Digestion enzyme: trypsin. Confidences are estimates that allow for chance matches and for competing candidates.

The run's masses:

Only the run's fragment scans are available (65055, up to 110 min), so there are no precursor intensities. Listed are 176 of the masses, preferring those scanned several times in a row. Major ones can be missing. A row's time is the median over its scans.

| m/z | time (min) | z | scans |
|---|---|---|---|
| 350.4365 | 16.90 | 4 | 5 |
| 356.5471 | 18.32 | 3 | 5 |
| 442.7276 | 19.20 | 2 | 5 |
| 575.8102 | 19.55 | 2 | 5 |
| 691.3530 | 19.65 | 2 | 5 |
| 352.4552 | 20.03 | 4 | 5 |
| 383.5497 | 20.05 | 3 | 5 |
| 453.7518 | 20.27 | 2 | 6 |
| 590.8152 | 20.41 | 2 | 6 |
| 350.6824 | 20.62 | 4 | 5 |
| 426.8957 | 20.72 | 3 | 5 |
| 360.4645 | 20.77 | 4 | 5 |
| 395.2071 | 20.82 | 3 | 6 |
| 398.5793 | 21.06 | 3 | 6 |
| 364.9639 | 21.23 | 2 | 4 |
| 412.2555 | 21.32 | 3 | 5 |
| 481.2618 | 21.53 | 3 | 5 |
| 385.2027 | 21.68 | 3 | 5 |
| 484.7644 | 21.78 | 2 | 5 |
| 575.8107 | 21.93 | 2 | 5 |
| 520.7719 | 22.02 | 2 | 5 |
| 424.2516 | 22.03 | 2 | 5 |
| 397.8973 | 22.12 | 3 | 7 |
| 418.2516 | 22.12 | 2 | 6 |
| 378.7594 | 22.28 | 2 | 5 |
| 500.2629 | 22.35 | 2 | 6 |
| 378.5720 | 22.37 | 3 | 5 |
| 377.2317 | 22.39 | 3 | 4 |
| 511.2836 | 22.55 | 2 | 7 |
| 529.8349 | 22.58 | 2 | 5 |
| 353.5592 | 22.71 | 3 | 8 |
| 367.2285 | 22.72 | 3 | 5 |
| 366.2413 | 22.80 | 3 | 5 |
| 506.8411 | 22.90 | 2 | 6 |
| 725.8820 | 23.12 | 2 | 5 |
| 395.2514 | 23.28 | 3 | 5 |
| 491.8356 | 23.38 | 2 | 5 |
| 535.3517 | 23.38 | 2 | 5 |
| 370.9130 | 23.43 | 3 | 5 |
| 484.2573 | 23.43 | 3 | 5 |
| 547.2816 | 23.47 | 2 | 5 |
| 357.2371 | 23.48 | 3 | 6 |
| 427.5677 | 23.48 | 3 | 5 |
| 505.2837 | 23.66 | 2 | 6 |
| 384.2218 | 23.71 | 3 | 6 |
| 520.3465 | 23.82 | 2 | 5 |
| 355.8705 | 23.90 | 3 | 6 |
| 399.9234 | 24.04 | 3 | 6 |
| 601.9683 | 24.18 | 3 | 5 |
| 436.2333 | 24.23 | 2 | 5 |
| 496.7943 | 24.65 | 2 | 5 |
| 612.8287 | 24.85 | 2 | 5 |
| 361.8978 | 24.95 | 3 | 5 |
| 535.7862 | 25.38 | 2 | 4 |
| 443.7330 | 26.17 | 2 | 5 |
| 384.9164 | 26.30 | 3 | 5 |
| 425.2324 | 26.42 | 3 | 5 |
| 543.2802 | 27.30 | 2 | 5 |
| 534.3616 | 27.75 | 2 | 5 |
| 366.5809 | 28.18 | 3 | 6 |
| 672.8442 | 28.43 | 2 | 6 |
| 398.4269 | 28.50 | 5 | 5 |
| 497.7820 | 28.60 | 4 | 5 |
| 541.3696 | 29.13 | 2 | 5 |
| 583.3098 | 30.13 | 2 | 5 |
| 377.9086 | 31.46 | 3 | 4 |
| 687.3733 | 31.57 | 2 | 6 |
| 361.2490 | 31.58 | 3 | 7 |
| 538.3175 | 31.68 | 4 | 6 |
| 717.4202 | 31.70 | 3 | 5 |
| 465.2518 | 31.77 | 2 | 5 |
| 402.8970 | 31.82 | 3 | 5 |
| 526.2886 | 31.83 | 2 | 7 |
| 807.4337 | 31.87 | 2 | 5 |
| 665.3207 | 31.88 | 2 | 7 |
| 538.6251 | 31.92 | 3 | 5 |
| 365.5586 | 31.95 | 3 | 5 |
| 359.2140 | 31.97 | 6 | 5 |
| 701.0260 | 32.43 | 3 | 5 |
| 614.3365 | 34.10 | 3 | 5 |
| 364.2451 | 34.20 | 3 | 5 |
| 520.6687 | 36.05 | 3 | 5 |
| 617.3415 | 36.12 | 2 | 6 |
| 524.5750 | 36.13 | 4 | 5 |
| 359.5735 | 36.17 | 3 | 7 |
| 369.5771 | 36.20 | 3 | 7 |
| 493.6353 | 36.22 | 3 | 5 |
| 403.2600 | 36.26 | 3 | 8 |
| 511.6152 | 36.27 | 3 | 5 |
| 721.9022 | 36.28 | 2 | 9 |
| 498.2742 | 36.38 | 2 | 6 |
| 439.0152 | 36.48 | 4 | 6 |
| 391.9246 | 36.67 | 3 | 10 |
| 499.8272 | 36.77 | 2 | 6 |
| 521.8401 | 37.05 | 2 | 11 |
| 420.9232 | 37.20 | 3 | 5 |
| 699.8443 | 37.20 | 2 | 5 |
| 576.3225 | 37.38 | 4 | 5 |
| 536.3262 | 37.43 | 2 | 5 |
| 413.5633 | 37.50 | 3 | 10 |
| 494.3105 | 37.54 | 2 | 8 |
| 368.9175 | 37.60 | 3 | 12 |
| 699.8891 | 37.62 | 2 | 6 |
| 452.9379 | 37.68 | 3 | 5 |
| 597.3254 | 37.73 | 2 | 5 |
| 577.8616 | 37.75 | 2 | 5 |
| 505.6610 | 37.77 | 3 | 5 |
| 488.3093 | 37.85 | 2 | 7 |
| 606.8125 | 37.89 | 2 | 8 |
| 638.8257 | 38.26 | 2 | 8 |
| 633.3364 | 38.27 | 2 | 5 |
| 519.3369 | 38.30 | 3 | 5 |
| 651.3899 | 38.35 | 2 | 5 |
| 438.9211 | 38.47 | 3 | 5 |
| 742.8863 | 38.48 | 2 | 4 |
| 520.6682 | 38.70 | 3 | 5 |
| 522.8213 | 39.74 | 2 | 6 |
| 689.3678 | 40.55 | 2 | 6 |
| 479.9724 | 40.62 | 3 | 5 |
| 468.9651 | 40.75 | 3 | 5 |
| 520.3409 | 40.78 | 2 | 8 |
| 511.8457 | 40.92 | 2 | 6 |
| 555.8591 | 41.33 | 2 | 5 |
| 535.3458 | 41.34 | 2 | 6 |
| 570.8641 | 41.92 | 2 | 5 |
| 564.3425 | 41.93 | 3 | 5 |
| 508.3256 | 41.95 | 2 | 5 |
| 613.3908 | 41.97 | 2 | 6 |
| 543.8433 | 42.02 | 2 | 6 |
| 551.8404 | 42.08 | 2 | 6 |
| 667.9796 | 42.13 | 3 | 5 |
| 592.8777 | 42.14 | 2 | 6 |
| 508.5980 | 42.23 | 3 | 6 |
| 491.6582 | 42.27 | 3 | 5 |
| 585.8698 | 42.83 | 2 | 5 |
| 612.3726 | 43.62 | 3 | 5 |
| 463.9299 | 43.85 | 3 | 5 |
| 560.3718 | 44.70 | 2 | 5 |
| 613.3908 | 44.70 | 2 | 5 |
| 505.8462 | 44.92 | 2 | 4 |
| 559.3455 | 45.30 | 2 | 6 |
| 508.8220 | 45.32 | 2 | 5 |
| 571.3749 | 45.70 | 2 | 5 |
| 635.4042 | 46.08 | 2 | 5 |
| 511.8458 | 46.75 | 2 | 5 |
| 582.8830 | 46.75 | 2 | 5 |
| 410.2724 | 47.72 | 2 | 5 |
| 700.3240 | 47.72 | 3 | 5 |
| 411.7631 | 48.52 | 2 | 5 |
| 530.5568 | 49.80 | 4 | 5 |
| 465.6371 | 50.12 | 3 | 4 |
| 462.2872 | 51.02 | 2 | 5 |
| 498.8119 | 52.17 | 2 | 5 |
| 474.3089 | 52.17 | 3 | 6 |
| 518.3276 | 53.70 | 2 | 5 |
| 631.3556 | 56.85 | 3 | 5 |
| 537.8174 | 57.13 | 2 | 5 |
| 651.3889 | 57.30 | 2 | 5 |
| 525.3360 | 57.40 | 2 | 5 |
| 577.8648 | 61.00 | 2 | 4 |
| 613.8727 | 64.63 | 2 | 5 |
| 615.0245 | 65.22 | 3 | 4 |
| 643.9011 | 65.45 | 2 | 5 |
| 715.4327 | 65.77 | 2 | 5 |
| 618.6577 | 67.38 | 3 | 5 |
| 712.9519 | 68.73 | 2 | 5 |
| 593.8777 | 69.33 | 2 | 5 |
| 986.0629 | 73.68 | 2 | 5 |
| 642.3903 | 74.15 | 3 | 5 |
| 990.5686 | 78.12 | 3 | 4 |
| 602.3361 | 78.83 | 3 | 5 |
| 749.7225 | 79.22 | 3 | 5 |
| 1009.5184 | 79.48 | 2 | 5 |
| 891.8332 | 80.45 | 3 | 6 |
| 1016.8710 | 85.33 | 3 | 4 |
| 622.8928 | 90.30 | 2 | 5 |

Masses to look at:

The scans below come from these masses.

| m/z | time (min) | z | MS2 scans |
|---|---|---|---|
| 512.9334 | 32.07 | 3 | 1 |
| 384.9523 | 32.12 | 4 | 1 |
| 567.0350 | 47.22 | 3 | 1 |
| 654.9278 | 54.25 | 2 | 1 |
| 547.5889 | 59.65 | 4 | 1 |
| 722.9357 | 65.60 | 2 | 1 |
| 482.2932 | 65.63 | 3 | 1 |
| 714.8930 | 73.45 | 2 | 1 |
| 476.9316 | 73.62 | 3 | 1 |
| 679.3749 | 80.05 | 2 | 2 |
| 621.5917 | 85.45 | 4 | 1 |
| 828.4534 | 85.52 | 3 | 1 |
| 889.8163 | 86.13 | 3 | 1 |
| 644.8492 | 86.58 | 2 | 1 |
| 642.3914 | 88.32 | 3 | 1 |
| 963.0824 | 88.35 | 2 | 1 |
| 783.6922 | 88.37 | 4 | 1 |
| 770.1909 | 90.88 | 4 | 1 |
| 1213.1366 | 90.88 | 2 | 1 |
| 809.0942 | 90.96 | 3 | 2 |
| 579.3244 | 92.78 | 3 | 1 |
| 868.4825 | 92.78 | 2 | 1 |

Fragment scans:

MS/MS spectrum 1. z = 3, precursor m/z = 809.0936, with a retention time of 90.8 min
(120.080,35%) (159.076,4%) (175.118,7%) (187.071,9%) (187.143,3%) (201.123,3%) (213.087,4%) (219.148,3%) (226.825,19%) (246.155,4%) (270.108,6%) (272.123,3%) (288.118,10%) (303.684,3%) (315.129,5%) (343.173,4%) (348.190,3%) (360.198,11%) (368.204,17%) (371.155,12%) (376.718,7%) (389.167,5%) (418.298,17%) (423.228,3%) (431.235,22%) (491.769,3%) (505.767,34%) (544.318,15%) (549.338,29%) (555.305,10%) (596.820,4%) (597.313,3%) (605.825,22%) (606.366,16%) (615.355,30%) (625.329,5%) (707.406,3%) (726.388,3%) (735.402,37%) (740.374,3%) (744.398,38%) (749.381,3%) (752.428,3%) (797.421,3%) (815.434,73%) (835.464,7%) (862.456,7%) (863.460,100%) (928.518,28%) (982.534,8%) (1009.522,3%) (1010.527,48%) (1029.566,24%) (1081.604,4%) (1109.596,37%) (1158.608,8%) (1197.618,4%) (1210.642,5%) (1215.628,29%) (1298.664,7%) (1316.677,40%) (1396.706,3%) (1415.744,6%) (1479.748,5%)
Peak assignments: 175.118 y1 +R, 246.155 y2 +A, 360.198 y3 +N, 431.235 y4 +A, 544.318 y5 +L, 615.355 y6 +A, 744.398 y7 +E, 815.434 y8 +A, 928.518 y9 +I, 1029.566 y10 +T, 1158.608 y11 +E, 1215.628 y12 +G, 1316.677 y13 +T, 1415.744 y14 +V, 418.298 b1 +[+304.2071]-L, 549.338 b2 +M, 735.402 b4 +GE, 863.460 b5 +Q, 1010.527 b6 +F, 1109.596 b7 +V, 1210.642 b8 +T, 1396.706 b10 +GE, 343.173 y3-NH3, 726.388 y7-H2O, 797.421 y8-H2O, 1197.618 y12-H2O, 1298.664 y13-H2O, 1479.748 b11-H2O, 707.406 a4, 835.464 a5, 982.534 a6, 1081.604 a7, 159.076 internal-TG, 187.071 internal-GE, 201.123 internal-VT, 270.108 internal-TGE-H2O, 272.123 internal-AEA, 288.118 internal-TGE, 315.129 internal-GEQ, 348.190 internal-FVT, 389.167 internal-TGET, 120.080 imm F
Hits:
1. [+304.2071]-LMGEQFVTGETIAEALANAR [very high]

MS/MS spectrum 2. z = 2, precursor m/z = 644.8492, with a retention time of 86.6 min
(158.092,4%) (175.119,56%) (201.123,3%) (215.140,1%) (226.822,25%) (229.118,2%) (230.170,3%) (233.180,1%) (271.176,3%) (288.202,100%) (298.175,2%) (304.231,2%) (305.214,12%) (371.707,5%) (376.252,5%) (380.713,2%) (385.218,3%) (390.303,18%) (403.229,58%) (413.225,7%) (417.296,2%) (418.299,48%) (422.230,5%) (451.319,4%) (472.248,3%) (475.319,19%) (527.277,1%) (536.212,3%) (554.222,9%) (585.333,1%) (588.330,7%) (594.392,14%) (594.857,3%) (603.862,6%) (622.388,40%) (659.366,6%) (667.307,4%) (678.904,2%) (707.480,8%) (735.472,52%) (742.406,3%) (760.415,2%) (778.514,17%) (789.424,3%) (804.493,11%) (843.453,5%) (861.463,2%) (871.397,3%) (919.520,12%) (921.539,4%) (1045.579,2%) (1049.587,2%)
Peak assignments: 175.119 y1 +R, 288.202 y2 +I, 403.229 y3 +D, 554.222 y4 +C[+47.9847], 667.307 y5 +L, 871.397 y7 +GF, 418.299 b1 +[+304.2071]-I, 475.319 b2 +G, 622.388 b3 +F, 735.472 b4 +L, 158.092 y1-NH3, 271.176 y2-NH3, 385.218 y3-H2O, 536.212 y4-H2O, 390.303 a1, 594.392 a3, 707.480 a4, 201.123 internal-DI-CO, 229.118 internal-DI, 305.214 intact tag
Hits:
1. [+304.2071]-IGFLC[+47.9847]DIR [high]

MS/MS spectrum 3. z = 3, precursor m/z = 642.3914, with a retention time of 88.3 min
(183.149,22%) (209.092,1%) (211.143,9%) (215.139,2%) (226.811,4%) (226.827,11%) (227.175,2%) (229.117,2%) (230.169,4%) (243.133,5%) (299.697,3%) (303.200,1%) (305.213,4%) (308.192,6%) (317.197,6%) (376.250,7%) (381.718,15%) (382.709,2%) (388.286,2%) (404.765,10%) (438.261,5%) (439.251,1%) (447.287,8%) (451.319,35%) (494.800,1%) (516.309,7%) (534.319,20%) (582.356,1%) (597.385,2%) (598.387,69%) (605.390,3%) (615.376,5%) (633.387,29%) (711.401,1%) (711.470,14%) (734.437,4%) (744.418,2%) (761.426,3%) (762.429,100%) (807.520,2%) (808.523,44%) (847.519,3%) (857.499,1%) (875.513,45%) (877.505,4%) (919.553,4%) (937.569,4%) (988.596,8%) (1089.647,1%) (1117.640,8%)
Peak assignments: 451.319 y1 +K[+304.2071], 598.387 y2 +F, 299.697 y2(2+), 711.470 y3 +I, 808.523 y4 +P, 404.765 y4(2+), 937.569 y5 +E, 376.250 b1 +[+304.2071]-A, 447.287 b2 +A, 534.319 b3 +S, 633.387 b4 +V, 762.429 b5 +E, 875.513 b6 +L, 988.596 b7 +L, 1117.640 b8 +E, 919.553 y5-H2O, 516.309 b3-H2O, 615.376 b4-H2O, 744.418 b5-H2O, 857.499 b6-H2O, 605.390 a4, 734.437 a5, 847.519 a6, 1089.647 a8, 183.149 internal-PI-CO, 211.143 internal-PI, 215.139 internal-EL-CO, 227.175 internal-LL, 229.117 internal-VE, 243.133 internal-EL, 305.213 intact tag
Hits:
1. [+304.2071]-AASVELLEPIFK[+304.2071] [very high]

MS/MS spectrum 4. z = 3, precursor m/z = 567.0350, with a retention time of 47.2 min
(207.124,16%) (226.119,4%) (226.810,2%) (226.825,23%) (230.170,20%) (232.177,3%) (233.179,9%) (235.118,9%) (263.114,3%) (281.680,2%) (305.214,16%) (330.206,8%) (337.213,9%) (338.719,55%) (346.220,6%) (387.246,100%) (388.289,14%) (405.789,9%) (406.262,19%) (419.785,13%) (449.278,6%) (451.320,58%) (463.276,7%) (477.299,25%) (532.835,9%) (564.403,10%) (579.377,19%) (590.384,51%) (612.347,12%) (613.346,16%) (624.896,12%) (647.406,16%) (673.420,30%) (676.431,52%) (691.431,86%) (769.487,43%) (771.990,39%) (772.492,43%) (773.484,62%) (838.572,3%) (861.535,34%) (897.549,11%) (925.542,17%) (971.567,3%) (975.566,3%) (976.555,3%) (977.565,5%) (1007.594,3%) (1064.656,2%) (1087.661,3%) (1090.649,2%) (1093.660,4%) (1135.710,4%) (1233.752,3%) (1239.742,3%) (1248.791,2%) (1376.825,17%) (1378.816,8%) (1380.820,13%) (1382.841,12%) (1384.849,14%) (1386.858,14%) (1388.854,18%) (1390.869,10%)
Peak assignments: 451.320 y1 +K[+304.2071], 564.403 y2 +I, 861.535 y5 +PEA, 406.262 b1 +[+304.2071]-T, 838.572 b2 +K[+304.2071], 419.785 b2(2+), 1064.656 b4 +PE, 532.835 b4(2+), 1135.710 b5 +A, 1248.791 b6 +I, 624.896 b6(2+), 305.214 intact tag
Hits:
1. [+304.2071]-TK[+304.2071]PEAIK[+304.2071] [high]

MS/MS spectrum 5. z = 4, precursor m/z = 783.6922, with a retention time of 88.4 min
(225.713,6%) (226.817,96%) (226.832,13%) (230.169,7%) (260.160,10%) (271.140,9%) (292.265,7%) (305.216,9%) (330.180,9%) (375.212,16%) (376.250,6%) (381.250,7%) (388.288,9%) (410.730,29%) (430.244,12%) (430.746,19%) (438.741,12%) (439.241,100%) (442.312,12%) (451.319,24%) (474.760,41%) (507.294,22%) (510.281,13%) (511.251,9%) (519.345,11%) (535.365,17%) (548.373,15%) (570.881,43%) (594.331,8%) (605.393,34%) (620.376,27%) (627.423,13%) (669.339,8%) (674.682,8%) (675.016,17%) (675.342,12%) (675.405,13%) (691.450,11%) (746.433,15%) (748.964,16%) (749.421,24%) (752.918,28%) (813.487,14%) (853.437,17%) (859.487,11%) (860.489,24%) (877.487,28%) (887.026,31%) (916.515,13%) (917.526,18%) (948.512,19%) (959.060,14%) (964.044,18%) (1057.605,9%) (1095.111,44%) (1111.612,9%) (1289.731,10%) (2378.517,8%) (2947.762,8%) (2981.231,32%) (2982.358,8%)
Peak assignments: 451.319 y1 +K[+304.2071], 442.312 y2(2+) +K[+304.2071], 535.365 y4(2+) +SV, 570.881 y5(2+) +A, 627.423 y6(2+) +L, 691.450 y7(2+) +Q, 748.964 y8(2+) +D, 813.487 y9(2+) +E, 887.026 y10(2+) +F, 305.216 intact tag
Hits:
1. [+304.2071]-SM[+15.9949]IEAGAAAVHFEDQLASVK[+304.2071]K[+304.2071] isolated at M+1 [high]

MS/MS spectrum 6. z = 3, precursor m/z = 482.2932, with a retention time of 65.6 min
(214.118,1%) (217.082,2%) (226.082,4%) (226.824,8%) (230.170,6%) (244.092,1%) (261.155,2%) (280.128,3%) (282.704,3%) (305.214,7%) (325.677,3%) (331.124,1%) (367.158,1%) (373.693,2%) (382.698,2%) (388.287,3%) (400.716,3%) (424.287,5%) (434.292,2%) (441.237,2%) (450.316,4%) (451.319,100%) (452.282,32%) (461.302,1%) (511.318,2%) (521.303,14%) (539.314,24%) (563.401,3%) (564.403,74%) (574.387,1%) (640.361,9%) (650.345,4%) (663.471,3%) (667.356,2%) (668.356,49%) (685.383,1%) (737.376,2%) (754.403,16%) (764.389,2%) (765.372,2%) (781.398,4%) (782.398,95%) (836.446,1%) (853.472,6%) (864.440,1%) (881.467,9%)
Peak assignments: 451.319 y1 +K[+304.2071], 564.403 y2 +L, 282.704 y2(2+), 663.471 y3 +V, 452.282 b1 +[+304.2071]-F, 539.314 b2 +S, 668.356 b3 +E, 782.398 b4 +N, 881.467 b5 +V, 434.292 y1-NH3, 521.303 b2-H2O, 650.345 b3-H2O, 764.389 b4-H2O, 765.372 b4-NH3, 864.440 b5-NH3, 424.287 a1, 511.318 a2, 640.361 a3, 754.403 a4, 853.472 a5, 214.118 internal-NV, 217.082 internal-SE, 226.082 internal-EN-H2O, 244.092 internal-EN, 331.124 internal-SEN, 305.214 intact tag
Hits:
1. [+304.2071]-FSENVLK[+304.2071] [very high]

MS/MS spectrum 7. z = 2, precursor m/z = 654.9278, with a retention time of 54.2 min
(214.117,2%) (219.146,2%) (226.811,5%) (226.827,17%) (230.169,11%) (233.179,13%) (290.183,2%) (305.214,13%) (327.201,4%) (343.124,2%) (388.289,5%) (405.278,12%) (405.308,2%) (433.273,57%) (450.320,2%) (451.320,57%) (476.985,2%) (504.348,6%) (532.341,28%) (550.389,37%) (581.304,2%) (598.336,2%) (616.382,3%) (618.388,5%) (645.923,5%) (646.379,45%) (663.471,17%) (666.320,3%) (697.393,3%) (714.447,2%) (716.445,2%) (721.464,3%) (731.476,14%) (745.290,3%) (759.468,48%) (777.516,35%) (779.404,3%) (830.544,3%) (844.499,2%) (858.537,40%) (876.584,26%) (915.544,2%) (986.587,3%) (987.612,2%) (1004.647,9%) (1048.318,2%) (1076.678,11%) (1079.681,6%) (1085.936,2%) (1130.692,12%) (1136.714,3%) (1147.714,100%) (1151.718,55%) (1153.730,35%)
Peak assignments: -
Hits: none found

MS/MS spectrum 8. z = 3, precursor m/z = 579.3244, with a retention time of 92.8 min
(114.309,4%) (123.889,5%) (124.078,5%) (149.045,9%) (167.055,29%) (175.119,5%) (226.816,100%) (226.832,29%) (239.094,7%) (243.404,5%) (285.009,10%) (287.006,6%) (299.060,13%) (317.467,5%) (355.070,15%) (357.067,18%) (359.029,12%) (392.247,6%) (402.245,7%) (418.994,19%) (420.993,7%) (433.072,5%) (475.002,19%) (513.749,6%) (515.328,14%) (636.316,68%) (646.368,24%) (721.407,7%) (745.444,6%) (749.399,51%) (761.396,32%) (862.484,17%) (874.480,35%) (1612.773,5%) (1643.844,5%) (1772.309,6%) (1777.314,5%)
Peak assignments: 175.119 y1 +R, 402.245 y3 +NI, 515.328 y4 +L, 646.368 y5 +M, 761.396 y6 +D, 874.480 y7 +L, 392.247 b1 +[+304.2071]-S, 636.316 b3 +ED, 749.399 b4 +L, 862.484 b5 +I, 721.407 a4
Hits:
1. [+304.2071]-SEDLILDMLNIR [very high]

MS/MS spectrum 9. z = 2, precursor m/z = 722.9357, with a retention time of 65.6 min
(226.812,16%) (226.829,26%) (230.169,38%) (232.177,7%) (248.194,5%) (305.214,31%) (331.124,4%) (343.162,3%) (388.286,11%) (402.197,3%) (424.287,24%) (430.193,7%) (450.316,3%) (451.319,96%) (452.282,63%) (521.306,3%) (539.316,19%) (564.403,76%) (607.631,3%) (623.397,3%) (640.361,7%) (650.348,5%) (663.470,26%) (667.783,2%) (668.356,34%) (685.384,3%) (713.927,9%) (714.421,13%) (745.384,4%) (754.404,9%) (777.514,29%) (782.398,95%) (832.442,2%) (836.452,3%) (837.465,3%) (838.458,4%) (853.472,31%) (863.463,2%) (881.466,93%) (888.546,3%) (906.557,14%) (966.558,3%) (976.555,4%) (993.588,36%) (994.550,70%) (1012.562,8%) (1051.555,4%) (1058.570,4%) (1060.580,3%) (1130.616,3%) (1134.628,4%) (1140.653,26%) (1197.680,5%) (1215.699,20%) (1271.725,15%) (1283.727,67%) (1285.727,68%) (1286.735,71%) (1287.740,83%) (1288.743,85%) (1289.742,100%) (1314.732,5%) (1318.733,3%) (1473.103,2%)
Same neutral mass as scan 6, in a different charge state and at about the same time. The peaks in common include that scan's b1, b2, b3, b4, b5, y1, y2 and y3.
Peak assignments: 451.319 y1 +K[+304.2071], 564.403 y2 +L, 663.470 y3 +V, 777.514 y4 +N, 906.557 y5 +E, 993.588 y6 +S, 452.282 b1 +[+304.2071]-F, 539.316 b2 +S, 668.356 b3 +E, 782.398 b4 +N, 881.466 b5 +V, 994.550 b6 +L, 888.546 y5-H2O, 521.306 b2-H2O, 650.348 b3-H2O, 863.463 b5-H2O, 424.287 a1, 640.361 a3, 754.404 a4, 853.472 a5, 966.558 a6, 713.927 parent-H2O(2+), 714.421 parent-NH3(2+), 331.124 internal-SEN, 343.162 internal-ENV, 430.193 internal-SENV, 305.214 intact tag
Hits:
1. [+304.2071]-FSENVLK[+304.2071] [very high]

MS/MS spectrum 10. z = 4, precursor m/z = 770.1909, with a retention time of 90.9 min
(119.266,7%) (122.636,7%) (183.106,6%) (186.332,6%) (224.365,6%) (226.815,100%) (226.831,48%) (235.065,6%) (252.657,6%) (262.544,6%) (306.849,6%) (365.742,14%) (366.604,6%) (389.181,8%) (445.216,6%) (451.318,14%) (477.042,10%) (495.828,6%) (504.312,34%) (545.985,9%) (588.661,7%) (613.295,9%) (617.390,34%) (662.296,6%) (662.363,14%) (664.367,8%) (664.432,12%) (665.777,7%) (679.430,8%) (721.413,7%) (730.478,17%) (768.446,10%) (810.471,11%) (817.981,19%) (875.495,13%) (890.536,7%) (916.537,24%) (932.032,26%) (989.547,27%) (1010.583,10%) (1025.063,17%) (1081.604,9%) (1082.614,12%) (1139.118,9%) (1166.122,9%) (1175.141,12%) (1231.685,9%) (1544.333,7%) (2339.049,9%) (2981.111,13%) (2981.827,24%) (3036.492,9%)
Peak assignments: 495.828 y5(2+), 768.446 y10(2+), 817.981 y11(2+) +V, 875.495 y12(2+) +D, 932.032 y13(2+) +L, 989.547 y14(2+) +D, 1025.063 y15(2+) +A, 1081.604 y16(2+) +L, 721.413 y16(3+), 1139.118 y17(2+) +D, 504.312 b2 +[+304.2071]-AQ, 617.390 b3 +L, 730.478 b4 +L, 916.537 b6 +AD, 1166.122 y18-NH3(2+)
Hits:
1. [+304.2071]-AQLLADLADLDVLSTEDLK[+304.2071]NRR [very high]

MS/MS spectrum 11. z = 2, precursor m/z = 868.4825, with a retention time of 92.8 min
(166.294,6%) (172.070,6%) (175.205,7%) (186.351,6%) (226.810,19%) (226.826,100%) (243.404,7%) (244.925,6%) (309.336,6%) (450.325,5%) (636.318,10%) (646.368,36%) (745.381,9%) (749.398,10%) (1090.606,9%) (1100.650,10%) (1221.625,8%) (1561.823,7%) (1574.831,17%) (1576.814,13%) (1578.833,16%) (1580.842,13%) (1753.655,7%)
Same neutral mass as scan 8, in a different charge state and at about the same time. Shared peaks include scan 8's b3, b4 and y5.
Peak assignments: 646.368 y5, 1100.650 y9, 636.318 b3 +[+304.2071]-SED, 749.398 b4 +L, 1090.606 b7 +ILD, 1221.625 b8 +M, 1561.823 b11 +LNI
Hits:
1. [+304.2071]-SEDLILDMLNIR [high]

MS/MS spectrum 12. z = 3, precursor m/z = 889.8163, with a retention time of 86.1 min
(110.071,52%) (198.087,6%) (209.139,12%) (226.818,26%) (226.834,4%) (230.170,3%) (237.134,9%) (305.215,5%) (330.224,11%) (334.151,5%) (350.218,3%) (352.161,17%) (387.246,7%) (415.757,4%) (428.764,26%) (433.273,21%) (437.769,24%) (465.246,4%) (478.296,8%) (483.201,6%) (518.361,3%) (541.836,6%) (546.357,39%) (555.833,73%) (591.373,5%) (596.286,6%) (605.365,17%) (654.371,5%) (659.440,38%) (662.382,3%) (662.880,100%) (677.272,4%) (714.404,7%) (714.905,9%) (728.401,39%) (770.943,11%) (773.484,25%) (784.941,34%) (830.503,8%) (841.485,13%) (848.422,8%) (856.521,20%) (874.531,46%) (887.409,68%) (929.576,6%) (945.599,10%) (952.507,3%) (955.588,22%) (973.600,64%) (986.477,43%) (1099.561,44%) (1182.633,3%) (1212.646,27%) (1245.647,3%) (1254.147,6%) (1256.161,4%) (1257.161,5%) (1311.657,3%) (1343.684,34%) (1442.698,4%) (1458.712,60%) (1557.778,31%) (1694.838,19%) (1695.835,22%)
Peak assignments: 677.272 y5, 887.409 y7 +PL, 986.477 y8 +V, 1099.561 y9 +I, 1212.646 y10 +L, 1343.684 y11 +M, 1458.712 y12 +D, 1557.778 y13 +V, 1694.838 y14 +H, 433.273 b1 +[+304.2071]-Q, 546.357 b2 +L, 659.440 b3 +I, 773.484 b4 +N, 874.531 b5 +T, 973.600 b6 +V, 555.833 b7(2+) +H, 605.365 b8(2+) +V, 662.880 b9(2+) +D, 728.401 b10(2+) +M, 784.941 b11(2+) +L, 841.485 b12(2+) +I, 856.521 b5-H2O, 955.588 b6-H2O, 654.371 b9-NH3(2+), 518.361 a2, 945.599 a6, 209.139 internal-VH-CO, 237.134 internal-VH, 352.161 internal-HVD, 483.201 internal-HVDM, 110.071 imm H, 305.215 intact tag, 1695.835 y14 M+1
Hits:
1. [+304.2071]-QLINTVHVDMLIVPLRDEEE [very high]

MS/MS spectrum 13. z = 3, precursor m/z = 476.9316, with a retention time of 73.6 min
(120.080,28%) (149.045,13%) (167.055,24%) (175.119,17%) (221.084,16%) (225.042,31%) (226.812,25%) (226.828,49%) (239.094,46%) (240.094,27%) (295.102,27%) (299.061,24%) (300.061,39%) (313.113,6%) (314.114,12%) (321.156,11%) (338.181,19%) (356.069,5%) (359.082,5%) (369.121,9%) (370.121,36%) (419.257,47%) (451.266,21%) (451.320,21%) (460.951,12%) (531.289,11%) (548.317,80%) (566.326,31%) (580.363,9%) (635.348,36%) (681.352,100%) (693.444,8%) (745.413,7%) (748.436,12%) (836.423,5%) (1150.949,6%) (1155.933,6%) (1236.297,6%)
Peak assignments: 175.119 y1 +R, 338.181 y2 +Y, 451.266 y3 +L, 548.317 y4 +P, 635.348 y5 +S, 748.436 y6 +L, 419.257 b1 +[+304.2071]-N, 566.326 b2 +F, 681.352 b3 +D, 321.156 y2-NH3, 531.289 y4-NH3, 120.080 imm F
Hits:
1. [+304.2071]-NFDLSPLYR [very high]

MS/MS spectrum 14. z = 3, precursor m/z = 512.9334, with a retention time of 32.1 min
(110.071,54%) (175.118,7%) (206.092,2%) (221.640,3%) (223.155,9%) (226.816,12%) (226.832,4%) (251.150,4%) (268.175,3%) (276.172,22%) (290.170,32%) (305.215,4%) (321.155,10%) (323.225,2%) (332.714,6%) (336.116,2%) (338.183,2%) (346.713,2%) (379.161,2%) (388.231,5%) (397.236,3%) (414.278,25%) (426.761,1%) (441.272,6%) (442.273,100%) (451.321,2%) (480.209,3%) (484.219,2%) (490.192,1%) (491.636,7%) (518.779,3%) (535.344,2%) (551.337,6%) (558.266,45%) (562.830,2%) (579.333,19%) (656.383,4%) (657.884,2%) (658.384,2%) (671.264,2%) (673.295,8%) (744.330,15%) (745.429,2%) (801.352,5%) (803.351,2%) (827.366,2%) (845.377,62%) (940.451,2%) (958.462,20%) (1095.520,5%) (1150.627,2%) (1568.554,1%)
Peak assignments: 175.118 y1 +R, 338.183 y2 +Y, 558.266 y4 +GY, 673.295 y5 +D, 744.330 y6 +A, 845.377 y7 +T, 958.462 y8 +I, 1095.520 y9 +H, 442.273 b1 +[+304.2071]-H, 221.640 b1(2+), 579.333 b2 +H, 290.170 b2(2+), 346.713 b3(2+) +I, 397.236 b4(2+) +T, 518.779 b7(2+) +ADG, 321.155 y2-NH3, 484.219 y3-NH3, 827.366 y7-H2O, 940.451 y8-H2O, 388.231 b4-H2O(2+), 414.278 a1, 551.337 a2, 223.155 internal-HI-CO, 251.150 internal-HI, 336.116 internal-DGY, 110.071 imm H, 305.215 intact tag
Hits:
1. [+304.2071]-HHITADGYYR [very high]

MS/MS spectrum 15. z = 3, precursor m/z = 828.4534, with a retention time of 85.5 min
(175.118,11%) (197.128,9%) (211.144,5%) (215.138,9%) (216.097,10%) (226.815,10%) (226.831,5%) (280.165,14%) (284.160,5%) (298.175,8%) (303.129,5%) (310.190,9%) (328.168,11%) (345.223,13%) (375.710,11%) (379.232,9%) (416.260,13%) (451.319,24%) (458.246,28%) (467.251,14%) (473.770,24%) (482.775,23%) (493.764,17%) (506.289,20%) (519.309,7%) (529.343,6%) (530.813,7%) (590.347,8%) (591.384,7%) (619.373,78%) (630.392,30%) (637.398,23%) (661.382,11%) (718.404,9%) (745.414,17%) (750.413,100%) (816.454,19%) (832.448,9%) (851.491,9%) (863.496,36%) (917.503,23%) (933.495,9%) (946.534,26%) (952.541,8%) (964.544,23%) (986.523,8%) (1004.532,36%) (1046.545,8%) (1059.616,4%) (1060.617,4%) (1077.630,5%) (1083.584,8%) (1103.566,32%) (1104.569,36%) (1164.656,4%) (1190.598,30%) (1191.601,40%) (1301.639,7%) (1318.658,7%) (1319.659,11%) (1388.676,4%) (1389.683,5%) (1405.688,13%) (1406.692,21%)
Peak assignments: 451.319 y1 +K[+304.2071], 637.398 y2 +W, 851.491 y4 +VD, 952.541 y5 +T, 1083.584 y6 +M, 519.309 b2 +[+304.2071]-VD, 590.347 b3 +A, 661.382 b4 +A, 718.404 b5 +G, 832.448 b6 +N, 933.495 b7 +T, 1004.532 b8 +A, 986.523 b8-H2O
Hits:
1. [+304.2071]-VDAAGNTAPLSVMTVDWK[+304.2071] [very high]

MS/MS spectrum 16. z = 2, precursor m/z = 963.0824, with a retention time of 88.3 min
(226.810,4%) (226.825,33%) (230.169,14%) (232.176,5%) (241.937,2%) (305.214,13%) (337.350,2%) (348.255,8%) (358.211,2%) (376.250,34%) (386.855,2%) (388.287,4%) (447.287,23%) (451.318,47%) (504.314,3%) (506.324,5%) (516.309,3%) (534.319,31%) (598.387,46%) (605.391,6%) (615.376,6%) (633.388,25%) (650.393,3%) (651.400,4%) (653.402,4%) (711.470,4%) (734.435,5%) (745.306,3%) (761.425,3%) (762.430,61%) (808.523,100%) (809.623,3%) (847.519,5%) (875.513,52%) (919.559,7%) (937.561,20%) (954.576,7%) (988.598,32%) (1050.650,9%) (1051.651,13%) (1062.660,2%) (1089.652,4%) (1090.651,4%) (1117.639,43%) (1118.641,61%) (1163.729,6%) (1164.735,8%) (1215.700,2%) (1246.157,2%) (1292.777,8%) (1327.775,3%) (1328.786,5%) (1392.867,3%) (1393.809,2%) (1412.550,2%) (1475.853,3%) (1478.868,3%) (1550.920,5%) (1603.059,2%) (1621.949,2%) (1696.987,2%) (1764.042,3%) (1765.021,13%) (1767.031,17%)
The same neutral mass as scan 3, at another charge and at about the same time. Shared peaks include that scan's b6, b7, b8, y1, y2, y3, y4 and y5.
Peak assignments: 451.318 y1 +K[+304.2071], 598.387 y2 +F, 711.470 y3 +I, 808.523 y4 +P, 937.561 y5 +E, 1050.650 y6 +L, 1163.729 y7 +L, 1292.777 y8 +E, 1478.868 y10 +SV, 376.250 b1 +[+304.2071]-A, 447.287 b2 +A, 534.319 b3 +S, 633.388 b4 +V, 762.430 b5 +E, 875.513 b6 +L, 988.598 b7 +L, 1117.639 b8 +E, 1327.775 b10 +PI, 919.559 y5-H2O, 516.309 b3-H2O, 615.376 b4-H2O, 348.255 a1, 506.324 a3, 605.391 a4, 734.435 a5, 847.519 a6, 1089.652 a8, 954.576 parent-NH3(2+), 358.211 internal-PIF, 305.214 intact tag, 1090.651 a8 M+1, 1164.735 y7 M+1
Hits:
1. [+304.2071]-AASVELLEPIFK[+304.2071] [very high]

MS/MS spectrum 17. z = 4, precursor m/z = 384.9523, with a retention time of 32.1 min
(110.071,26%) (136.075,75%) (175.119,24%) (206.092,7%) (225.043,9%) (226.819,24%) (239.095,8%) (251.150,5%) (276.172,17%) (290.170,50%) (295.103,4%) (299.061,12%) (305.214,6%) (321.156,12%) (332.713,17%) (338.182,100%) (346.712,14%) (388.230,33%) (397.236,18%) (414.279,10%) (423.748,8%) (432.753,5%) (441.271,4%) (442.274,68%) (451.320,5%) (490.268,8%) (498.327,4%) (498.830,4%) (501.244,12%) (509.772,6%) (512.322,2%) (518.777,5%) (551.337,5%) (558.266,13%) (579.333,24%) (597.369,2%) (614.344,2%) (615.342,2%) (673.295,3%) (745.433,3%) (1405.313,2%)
Same neutral mass as scan 14, at another charge and at about the same time. Recurring here: that scan's b2(2+), b3(2+), b4(2+), b7(2+), y1, y2, y4 and y5.
Peak assignments: 175.119 y1 +R, 338.182 y2 +Y, 501.244 y3 +Y, 558.266 y4 +G, 673.295 y5 +D, 442.274 b1 +[+304.2071]-H, 579.333 b2 +H, 290.170 b2(2+), 346.712 b3(2+) +I, 397.236 b4(2+) +T, 432.753 b5(2+) +A, 490.268 b6(2+) +D, 518.777 b7(2+) +G, 321.156 y2-NH3, 388.230 b4-H2O(2+), 423.748 b5-H2O(2+), 509.772 b7-H2O(2+), 414.279 a1, 551.337 a2, 251.150 internal-HI, 110.071 imm H, 136.075 imm Y, 305.214 intact tag
Hits:
1. [+304.2071]-HHITADGYYR [very high]

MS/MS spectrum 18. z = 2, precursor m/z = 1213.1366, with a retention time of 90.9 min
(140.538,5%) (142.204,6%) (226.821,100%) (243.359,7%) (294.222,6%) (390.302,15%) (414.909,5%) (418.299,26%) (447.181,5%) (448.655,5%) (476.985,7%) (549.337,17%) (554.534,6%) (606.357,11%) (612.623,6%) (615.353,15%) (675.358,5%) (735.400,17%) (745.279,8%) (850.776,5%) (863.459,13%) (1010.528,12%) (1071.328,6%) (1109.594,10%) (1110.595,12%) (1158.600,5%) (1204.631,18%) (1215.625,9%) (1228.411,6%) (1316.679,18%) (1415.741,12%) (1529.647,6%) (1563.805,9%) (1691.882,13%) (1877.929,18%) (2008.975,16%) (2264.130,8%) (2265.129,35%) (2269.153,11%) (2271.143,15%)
The same neutral mass as scan 1, in a different charge state and at about the same time. Shared peaks include scan 1's b5, b6, b7, y6, y11, y12, y13 and y14.
Peak assignments: 615.353 y6, 1158.600 y11, 1215.625 y12 +G, 1316.679 y13 +T, 1415.741 y14 +V, 418.299 b1 +[+304.2071]-L, 549.337 b2 +M, 606.357 b3 +G, 735.400 b4 +E, 863.459 b5 +Q, 1010.528 b6 +F, 1109.594 b7 +V, 390.302 a1, 1204.631 parent-NH3(2+), 1110.595 b7 M+1
Hits:
1. [+304.2071]-LMGEQFVTGETIAEALANAR [very high]

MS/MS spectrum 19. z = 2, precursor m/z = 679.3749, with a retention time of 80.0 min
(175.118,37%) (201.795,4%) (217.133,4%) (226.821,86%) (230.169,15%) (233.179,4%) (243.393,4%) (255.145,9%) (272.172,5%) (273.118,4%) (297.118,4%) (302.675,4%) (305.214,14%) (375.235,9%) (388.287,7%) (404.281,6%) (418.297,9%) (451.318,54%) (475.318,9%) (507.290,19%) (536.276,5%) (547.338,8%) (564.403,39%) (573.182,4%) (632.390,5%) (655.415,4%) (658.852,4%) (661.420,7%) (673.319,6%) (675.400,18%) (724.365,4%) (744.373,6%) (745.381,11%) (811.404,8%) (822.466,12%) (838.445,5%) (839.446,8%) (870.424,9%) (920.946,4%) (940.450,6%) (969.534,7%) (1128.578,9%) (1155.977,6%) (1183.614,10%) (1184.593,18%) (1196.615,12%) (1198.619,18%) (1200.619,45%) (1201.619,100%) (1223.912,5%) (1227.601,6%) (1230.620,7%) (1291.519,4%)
Peak assignments: 175.118 y1 +R, 536.276 y4 +FVD, 811.404 y6 +QF, 940.450 y7 +E, 418.297 b1 +[+304.2071]-L, 547.338 b2 +E, 675.400 b3 +Q, 822.466 b4 +F, 969.534 b5 +F, 273.118 y2-NH3, 305.214 intact tag
Hits:
1. [+304.2071]-LEQFFVDR [very high]

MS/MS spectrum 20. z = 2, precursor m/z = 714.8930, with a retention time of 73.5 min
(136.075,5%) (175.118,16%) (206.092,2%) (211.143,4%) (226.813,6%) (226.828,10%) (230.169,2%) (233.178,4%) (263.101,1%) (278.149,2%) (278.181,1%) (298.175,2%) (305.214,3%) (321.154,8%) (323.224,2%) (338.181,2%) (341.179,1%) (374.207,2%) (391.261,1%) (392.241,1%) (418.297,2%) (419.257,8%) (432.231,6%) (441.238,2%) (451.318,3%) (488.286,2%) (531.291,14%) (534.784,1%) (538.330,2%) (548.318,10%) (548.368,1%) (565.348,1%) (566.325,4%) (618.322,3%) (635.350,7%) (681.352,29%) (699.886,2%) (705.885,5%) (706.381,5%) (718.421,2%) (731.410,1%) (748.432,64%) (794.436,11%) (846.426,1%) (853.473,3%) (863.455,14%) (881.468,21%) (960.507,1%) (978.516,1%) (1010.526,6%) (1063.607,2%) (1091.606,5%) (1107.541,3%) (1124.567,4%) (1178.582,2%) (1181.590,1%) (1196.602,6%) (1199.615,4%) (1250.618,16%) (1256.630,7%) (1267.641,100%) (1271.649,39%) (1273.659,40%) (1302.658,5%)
The same neutral mass as scan 13, in a different charge state and at about the same time. Recurring here: scan 13's b1, b2, b3, y1, y2, y4, y5 and y6.
Peak assignments: 175.118 y1 +R, 338.181 y2 +Y, 548.318 y4 +PL, 635.350 y5 +S, 748.432 y6 +L, 863.455 y7 +D, 432.231 y7(2+), 1010.526 y8 +F, 419.257 b1 +[+304.2071]-N, 566.325 b2 +F, 681.352 b3 +D, 794.436 b4 +L, 881.468 b5 +S, 978.516 b6 +P, 1091.606 b7 +L, 321.154 y2-NH3, 531.291 y4-NH3, 618.322 y5-NH3, 731.410 y6-NH3, 846.426 y7-NH3, 960.507 b6-H2O, 391.261 a1, 538.330 a2, 853.473 a5, 1063.607 a7, 705.885 parent-H2O(2+), 706.381 parent-NH3(2+), 211.143 internal-PL, 263.101 internal-FD, 298.175 internal-LSP, 374.207 internal-PLY, 136.075 imm Y, 305.214 intact tag
Hits:
1. [+304.2071]-NFDLSPLYR [very high]

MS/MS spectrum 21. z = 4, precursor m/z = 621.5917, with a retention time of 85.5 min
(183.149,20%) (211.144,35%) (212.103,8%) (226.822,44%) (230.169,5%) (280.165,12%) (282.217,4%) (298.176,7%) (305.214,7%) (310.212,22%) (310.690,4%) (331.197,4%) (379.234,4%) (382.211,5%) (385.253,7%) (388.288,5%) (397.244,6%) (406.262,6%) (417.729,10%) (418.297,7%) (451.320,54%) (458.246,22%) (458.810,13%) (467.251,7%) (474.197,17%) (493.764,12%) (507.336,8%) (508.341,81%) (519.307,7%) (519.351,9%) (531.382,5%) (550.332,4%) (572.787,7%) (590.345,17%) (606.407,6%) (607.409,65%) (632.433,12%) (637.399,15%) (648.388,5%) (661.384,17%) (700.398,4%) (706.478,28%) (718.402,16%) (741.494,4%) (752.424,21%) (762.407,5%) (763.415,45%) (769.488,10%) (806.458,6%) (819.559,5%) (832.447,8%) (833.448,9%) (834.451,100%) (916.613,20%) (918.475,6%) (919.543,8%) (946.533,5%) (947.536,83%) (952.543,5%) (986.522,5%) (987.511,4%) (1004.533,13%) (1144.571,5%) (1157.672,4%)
Same neutral mass as scan 15, in a different charge state and at about the same time. Shared peaks include that scan's b3, b4, b5, b6, b8, y1, y2 and y5.
Peak assignments: 451.320 y1 +K[+304.2071], 637.399 y2 +W, 752.424 y3 +D, 952.543 y5 +TV, 519.307 b2 +[+304.2071]-VD, 590.345 b3 +A, 661.384 b4 +A, 718.402 b5 +G, 832.447 b6 +N, 1004.533 b8 +TA, 310.690 y2-NH3(2+), 700.398 b5-H2O, 986.522 b8-H2O, 987.511 b8-NH3, 280.165 internal-PLS-H2O, 298.176 internal-PLS, 397.244 internal-PLSV, 305.214 intact tag
Hits:
1. [+304.2071]-VDAAGNTAPLSVMTVDWK[+304.2071] [very high]
Likely also present: [+304.2071]-TLEDAIPLVVGK[+304.2071]/3 at m/z 621.72, with 508.341 y2, 607.409 y3, 648.388 b3, 706.478 y4, 763.415 b4, 819.559 y5, 834.451 b5, 916.613 y6, 947.536 b6, 1157.672 b8

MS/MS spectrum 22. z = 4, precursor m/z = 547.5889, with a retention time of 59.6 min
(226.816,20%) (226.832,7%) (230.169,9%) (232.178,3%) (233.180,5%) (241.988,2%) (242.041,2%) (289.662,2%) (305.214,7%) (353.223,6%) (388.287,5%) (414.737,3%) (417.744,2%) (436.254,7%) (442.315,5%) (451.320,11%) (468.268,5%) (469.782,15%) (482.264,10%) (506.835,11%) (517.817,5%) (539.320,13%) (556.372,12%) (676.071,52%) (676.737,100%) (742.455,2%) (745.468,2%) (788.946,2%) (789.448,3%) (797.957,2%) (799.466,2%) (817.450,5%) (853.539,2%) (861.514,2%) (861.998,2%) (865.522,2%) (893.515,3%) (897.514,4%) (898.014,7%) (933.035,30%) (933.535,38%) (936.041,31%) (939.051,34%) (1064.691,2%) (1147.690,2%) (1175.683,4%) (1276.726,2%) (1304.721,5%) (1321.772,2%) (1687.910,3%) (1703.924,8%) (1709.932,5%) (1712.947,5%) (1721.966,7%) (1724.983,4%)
Peak assignments: 451.320 y1 +K[+304.2071], 442.315 y2(2+) +K[+304.2071], 506.835 y3(2+) +E, 556.372 y4(2+) +V, 436.254 b1 +[+304.2071]-M, 353.223 b3(2+) +LR, 417.744 b4(2+) +E, 482.264 b5(2+) +E, 1175.683 b7 +LV, 1304.721 b8 +E, 817.450 b4-NH3, 1276.726 a8, 305.214 intact tag
Hits:
1. [+304.2071]-MLREELVEK[+304.2071]K[+304.2071] [high]

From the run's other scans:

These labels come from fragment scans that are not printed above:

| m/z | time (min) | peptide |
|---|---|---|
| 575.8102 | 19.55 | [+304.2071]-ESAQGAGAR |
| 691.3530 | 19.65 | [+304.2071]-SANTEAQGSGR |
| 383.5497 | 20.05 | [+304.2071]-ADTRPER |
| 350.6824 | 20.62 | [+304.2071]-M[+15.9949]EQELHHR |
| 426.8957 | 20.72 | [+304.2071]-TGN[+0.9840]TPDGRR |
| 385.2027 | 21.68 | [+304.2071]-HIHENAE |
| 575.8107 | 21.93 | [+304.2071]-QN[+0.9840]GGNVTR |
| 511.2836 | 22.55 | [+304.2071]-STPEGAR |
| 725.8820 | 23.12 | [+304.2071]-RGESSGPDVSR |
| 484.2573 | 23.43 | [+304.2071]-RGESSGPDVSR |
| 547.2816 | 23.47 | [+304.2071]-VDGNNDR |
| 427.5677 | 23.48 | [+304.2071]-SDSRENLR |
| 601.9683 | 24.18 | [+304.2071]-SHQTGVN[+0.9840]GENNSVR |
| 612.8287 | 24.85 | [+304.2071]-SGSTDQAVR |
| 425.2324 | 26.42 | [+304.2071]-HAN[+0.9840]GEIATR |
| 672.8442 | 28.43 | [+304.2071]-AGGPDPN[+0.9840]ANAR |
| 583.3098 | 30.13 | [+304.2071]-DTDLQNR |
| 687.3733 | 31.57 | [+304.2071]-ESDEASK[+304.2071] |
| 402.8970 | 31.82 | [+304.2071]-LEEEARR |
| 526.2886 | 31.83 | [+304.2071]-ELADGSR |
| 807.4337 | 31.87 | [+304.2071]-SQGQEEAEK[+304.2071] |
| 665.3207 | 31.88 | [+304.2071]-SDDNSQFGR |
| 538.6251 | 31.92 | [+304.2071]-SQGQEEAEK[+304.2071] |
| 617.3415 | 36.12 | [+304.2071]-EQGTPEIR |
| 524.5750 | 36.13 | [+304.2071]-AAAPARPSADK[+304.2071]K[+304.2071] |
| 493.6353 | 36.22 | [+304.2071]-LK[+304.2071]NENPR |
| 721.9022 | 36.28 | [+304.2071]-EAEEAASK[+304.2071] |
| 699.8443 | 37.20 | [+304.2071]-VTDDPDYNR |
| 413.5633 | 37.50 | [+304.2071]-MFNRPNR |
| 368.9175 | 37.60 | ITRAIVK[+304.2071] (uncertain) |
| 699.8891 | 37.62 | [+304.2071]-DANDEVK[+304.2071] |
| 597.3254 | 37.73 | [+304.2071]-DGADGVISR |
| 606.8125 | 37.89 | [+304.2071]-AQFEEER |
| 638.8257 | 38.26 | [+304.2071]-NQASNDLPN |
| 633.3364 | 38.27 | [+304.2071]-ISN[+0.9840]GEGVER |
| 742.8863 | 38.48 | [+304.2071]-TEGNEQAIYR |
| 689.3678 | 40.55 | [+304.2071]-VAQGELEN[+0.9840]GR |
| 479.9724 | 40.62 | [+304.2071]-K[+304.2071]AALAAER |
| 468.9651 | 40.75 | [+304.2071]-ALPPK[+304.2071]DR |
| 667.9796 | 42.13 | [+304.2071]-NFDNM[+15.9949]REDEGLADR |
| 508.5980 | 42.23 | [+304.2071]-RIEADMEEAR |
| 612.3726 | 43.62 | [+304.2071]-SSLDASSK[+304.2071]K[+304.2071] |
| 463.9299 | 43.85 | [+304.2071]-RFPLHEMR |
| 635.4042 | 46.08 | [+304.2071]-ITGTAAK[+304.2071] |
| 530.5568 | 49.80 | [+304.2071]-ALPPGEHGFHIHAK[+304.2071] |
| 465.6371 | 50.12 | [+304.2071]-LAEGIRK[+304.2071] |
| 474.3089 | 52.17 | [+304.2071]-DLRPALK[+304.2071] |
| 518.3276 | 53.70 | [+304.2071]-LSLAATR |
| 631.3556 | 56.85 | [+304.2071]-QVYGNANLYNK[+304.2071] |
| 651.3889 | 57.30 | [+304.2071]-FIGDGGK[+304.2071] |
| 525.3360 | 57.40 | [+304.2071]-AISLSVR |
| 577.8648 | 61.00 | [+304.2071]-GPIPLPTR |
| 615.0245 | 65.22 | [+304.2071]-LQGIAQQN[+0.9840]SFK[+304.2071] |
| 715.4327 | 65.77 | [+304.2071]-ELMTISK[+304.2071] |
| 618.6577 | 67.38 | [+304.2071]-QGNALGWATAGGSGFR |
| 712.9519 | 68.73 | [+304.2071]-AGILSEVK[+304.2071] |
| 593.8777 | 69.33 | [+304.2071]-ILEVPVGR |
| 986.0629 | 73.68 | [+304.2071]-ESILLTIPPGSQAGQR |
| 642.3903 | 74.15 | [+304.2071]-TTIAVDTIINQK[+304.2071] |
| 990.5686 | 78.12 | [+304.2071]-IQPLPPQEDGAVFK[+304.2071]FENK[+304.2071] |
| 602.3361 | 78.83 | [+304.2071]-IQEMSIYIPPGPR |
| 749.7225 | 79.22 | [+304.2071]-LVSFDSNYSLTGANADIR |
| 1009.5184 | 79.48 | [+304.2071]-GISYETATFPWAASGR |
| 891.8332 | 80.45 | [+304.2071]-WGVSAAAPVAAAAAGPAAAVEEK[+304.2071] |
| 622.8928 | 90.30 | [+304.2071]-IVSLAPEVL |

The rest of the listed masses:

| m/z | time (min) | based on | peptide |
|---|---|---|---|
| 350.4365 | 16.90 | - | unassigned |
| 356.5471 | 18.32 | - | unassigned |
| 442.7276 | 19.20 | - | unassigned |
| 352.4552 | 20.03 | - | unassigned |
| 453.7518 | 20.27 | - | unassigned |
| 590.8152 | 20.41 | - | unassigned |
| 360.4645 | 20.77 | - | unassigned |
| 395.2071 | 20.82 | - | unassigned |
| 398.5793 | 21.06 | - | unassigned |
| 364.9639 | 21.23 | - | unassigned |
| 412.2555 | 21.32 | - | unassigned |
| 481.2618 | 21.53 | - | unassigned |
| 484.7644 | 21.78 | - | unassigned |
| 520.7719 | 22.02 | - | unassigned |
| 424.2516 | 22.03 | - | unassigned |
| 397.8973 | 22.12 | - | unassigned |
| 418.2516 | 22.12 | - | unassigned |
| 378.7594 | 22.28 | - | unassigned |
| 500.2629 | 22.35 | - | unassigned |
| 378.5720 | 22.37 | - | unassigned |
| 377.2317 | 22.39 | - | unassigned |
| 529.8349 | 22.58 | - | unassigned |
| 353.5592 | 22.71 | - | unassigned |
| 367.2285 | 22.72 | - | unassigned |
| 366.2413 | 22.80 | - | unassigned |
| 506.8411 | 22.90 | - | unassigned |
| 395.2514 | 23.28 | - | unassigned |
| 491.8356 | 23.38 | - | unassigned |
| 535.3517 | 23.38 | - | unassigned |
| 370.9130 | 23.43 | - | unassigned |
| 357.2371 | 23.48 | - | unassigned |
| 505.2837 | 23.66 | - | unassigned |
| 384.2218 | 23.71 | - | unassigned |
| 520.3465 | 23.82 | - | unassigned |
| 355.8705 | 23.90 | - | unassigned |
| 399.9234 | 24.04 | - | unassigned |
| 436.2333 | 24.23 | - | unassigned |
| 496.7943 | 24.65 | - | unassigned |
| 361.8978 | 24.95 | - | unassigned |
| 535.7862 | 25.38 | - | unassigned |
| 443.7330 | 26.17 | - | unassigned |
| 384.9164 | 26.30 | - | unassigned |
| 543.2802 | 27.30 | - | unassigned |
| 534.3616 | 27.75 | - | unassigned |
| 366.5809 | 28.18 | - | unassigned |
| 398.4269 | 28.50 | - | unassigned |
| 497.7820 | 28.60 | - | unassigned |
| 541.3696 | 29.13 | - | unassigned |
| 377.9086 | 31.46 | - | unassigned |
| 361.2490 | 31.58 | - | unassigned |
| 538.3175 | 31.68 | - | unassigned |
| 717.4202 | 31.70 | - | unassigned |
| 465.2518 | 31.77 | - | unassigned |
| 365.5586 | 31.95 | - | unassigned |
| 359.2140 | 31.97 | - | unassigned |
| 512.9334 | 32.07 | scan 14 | [+304.2071]-HHITADGYYR |
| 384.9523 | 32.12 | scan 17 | [+304.2071]-HHITADGYYR |
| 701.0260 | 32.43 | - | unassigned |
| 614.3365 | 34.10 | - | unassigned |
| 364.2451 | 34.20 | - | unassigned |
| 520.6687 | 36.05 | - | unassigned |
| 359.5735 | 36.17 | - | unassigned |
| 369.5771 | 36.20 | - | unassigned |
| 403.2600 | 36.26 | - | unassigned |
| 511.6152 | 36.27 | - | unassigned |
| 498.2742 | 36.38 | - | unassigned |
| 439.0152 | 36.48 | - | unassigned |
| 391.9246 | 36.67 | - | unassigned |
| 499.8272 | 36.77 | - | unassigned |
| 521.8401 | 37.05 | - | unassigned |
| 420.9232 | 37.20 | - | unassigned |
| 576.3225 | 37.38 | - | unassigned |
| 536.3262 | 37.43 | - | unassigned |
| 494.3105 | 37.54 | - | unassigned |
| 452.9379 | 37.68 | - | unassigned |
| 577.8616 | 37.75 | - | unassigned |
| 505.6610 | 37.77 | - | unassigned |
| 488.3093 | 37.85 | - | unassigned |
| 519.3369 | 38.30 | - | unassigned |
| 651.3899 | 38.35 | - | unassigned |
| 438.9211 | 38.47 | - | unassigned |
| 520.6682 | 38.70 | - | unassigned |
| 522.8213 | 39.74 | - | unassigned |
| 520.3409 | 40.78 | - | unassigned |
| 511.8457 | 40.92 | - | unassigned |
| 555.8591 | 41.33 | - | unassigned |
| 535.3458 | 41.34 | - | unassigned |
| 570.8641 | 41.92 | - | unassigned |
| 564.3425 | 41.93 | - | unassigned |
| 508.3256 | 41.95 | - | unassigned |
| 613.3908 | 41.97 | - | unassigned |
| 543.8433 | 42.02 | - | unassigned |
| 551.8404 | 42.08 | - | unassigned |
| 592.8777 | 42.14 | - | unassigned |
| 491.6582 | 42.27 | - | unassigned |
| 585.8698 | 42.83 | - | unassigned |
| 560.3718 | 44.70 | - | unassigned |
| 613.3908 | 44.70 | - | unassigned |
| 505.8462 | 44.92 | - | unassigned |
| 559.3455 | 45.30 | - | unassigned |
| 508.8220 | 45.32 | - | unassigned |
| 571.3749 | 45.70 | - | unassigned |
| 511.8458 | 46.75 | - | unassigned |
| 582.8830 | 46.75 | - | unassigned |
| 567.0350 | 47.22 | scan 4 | [+304.2071]-TK[+304.2071]PEAIK[+304.2071] |
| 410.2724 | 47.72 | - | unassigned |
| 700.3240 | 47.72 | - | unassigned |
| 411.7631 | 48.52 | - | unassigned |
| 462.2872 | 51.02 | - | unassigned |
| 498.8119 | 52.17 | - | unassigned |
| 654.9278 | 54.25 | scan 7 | unassigned |
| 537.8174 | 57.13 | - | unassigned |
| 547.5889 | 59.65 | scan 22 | [+304.2071]-MLREELVEK[+304.2071]K[+304.2071] |
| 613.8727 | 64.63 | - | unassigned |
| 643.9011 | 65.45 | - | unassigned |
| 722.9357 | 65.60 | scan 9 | [+304.2071]-FSENVLK[+304.2071] |
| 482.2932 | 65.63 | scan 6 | [+304.2071]-FSENVLK[+304.2071] |
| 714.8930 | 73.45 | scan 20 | [+304.2071]-NFDLSPLYR |
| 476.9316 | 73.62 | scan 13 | [+304.2071]-NFDLSPLYR |
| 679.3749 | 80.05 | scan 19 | [+304.2071]-LEQFFVDR |
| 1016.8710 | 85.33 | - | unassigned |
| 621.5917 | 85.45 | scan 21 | [+304.2071]-VDAAGNTAPLSVMTVDWK[+304.2071] |
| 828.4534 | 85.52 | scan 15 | [+304.2071]-VDAAGNTAPLSVMTVDWK[+304.2071] |
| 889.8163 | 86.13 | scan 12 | [+304.2071]-QLINTVHVDMLIVPLRDEEE |
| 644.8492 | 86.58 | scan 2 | [+304.2071]-IGFLC[+47.9847]DIR |
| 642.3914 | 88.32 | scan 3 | [+304.2071]-AASVELLEPIFK[+304.2071] |
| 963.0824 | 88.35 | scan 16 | [+304.2071]-AASVELLEPIFK[+304.2071] |
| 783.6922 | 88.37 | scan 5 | [+304.2071]-SM[+15.9949]IEAGAAAVHFEDQLASVK[+304.2071]K[+304.2071] isolated at M+1 |
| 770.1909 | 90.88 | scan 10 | [+304.2071]-AQLLADLADLDVLSTEDLK[+304.2071]NRR |
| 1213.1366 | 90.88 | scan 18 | [+304.2071]-LMGEQFVTGETIAEALANAR |
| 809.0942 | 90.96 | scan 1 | [+304.2071]-LMGEQFVTGETIAEALANAR |
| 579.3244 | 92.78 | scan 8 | [+304.2071]-SEDLILDMLNIR |
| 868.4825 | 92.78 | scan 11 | [+304.2071]-SEDLILDMLNIR |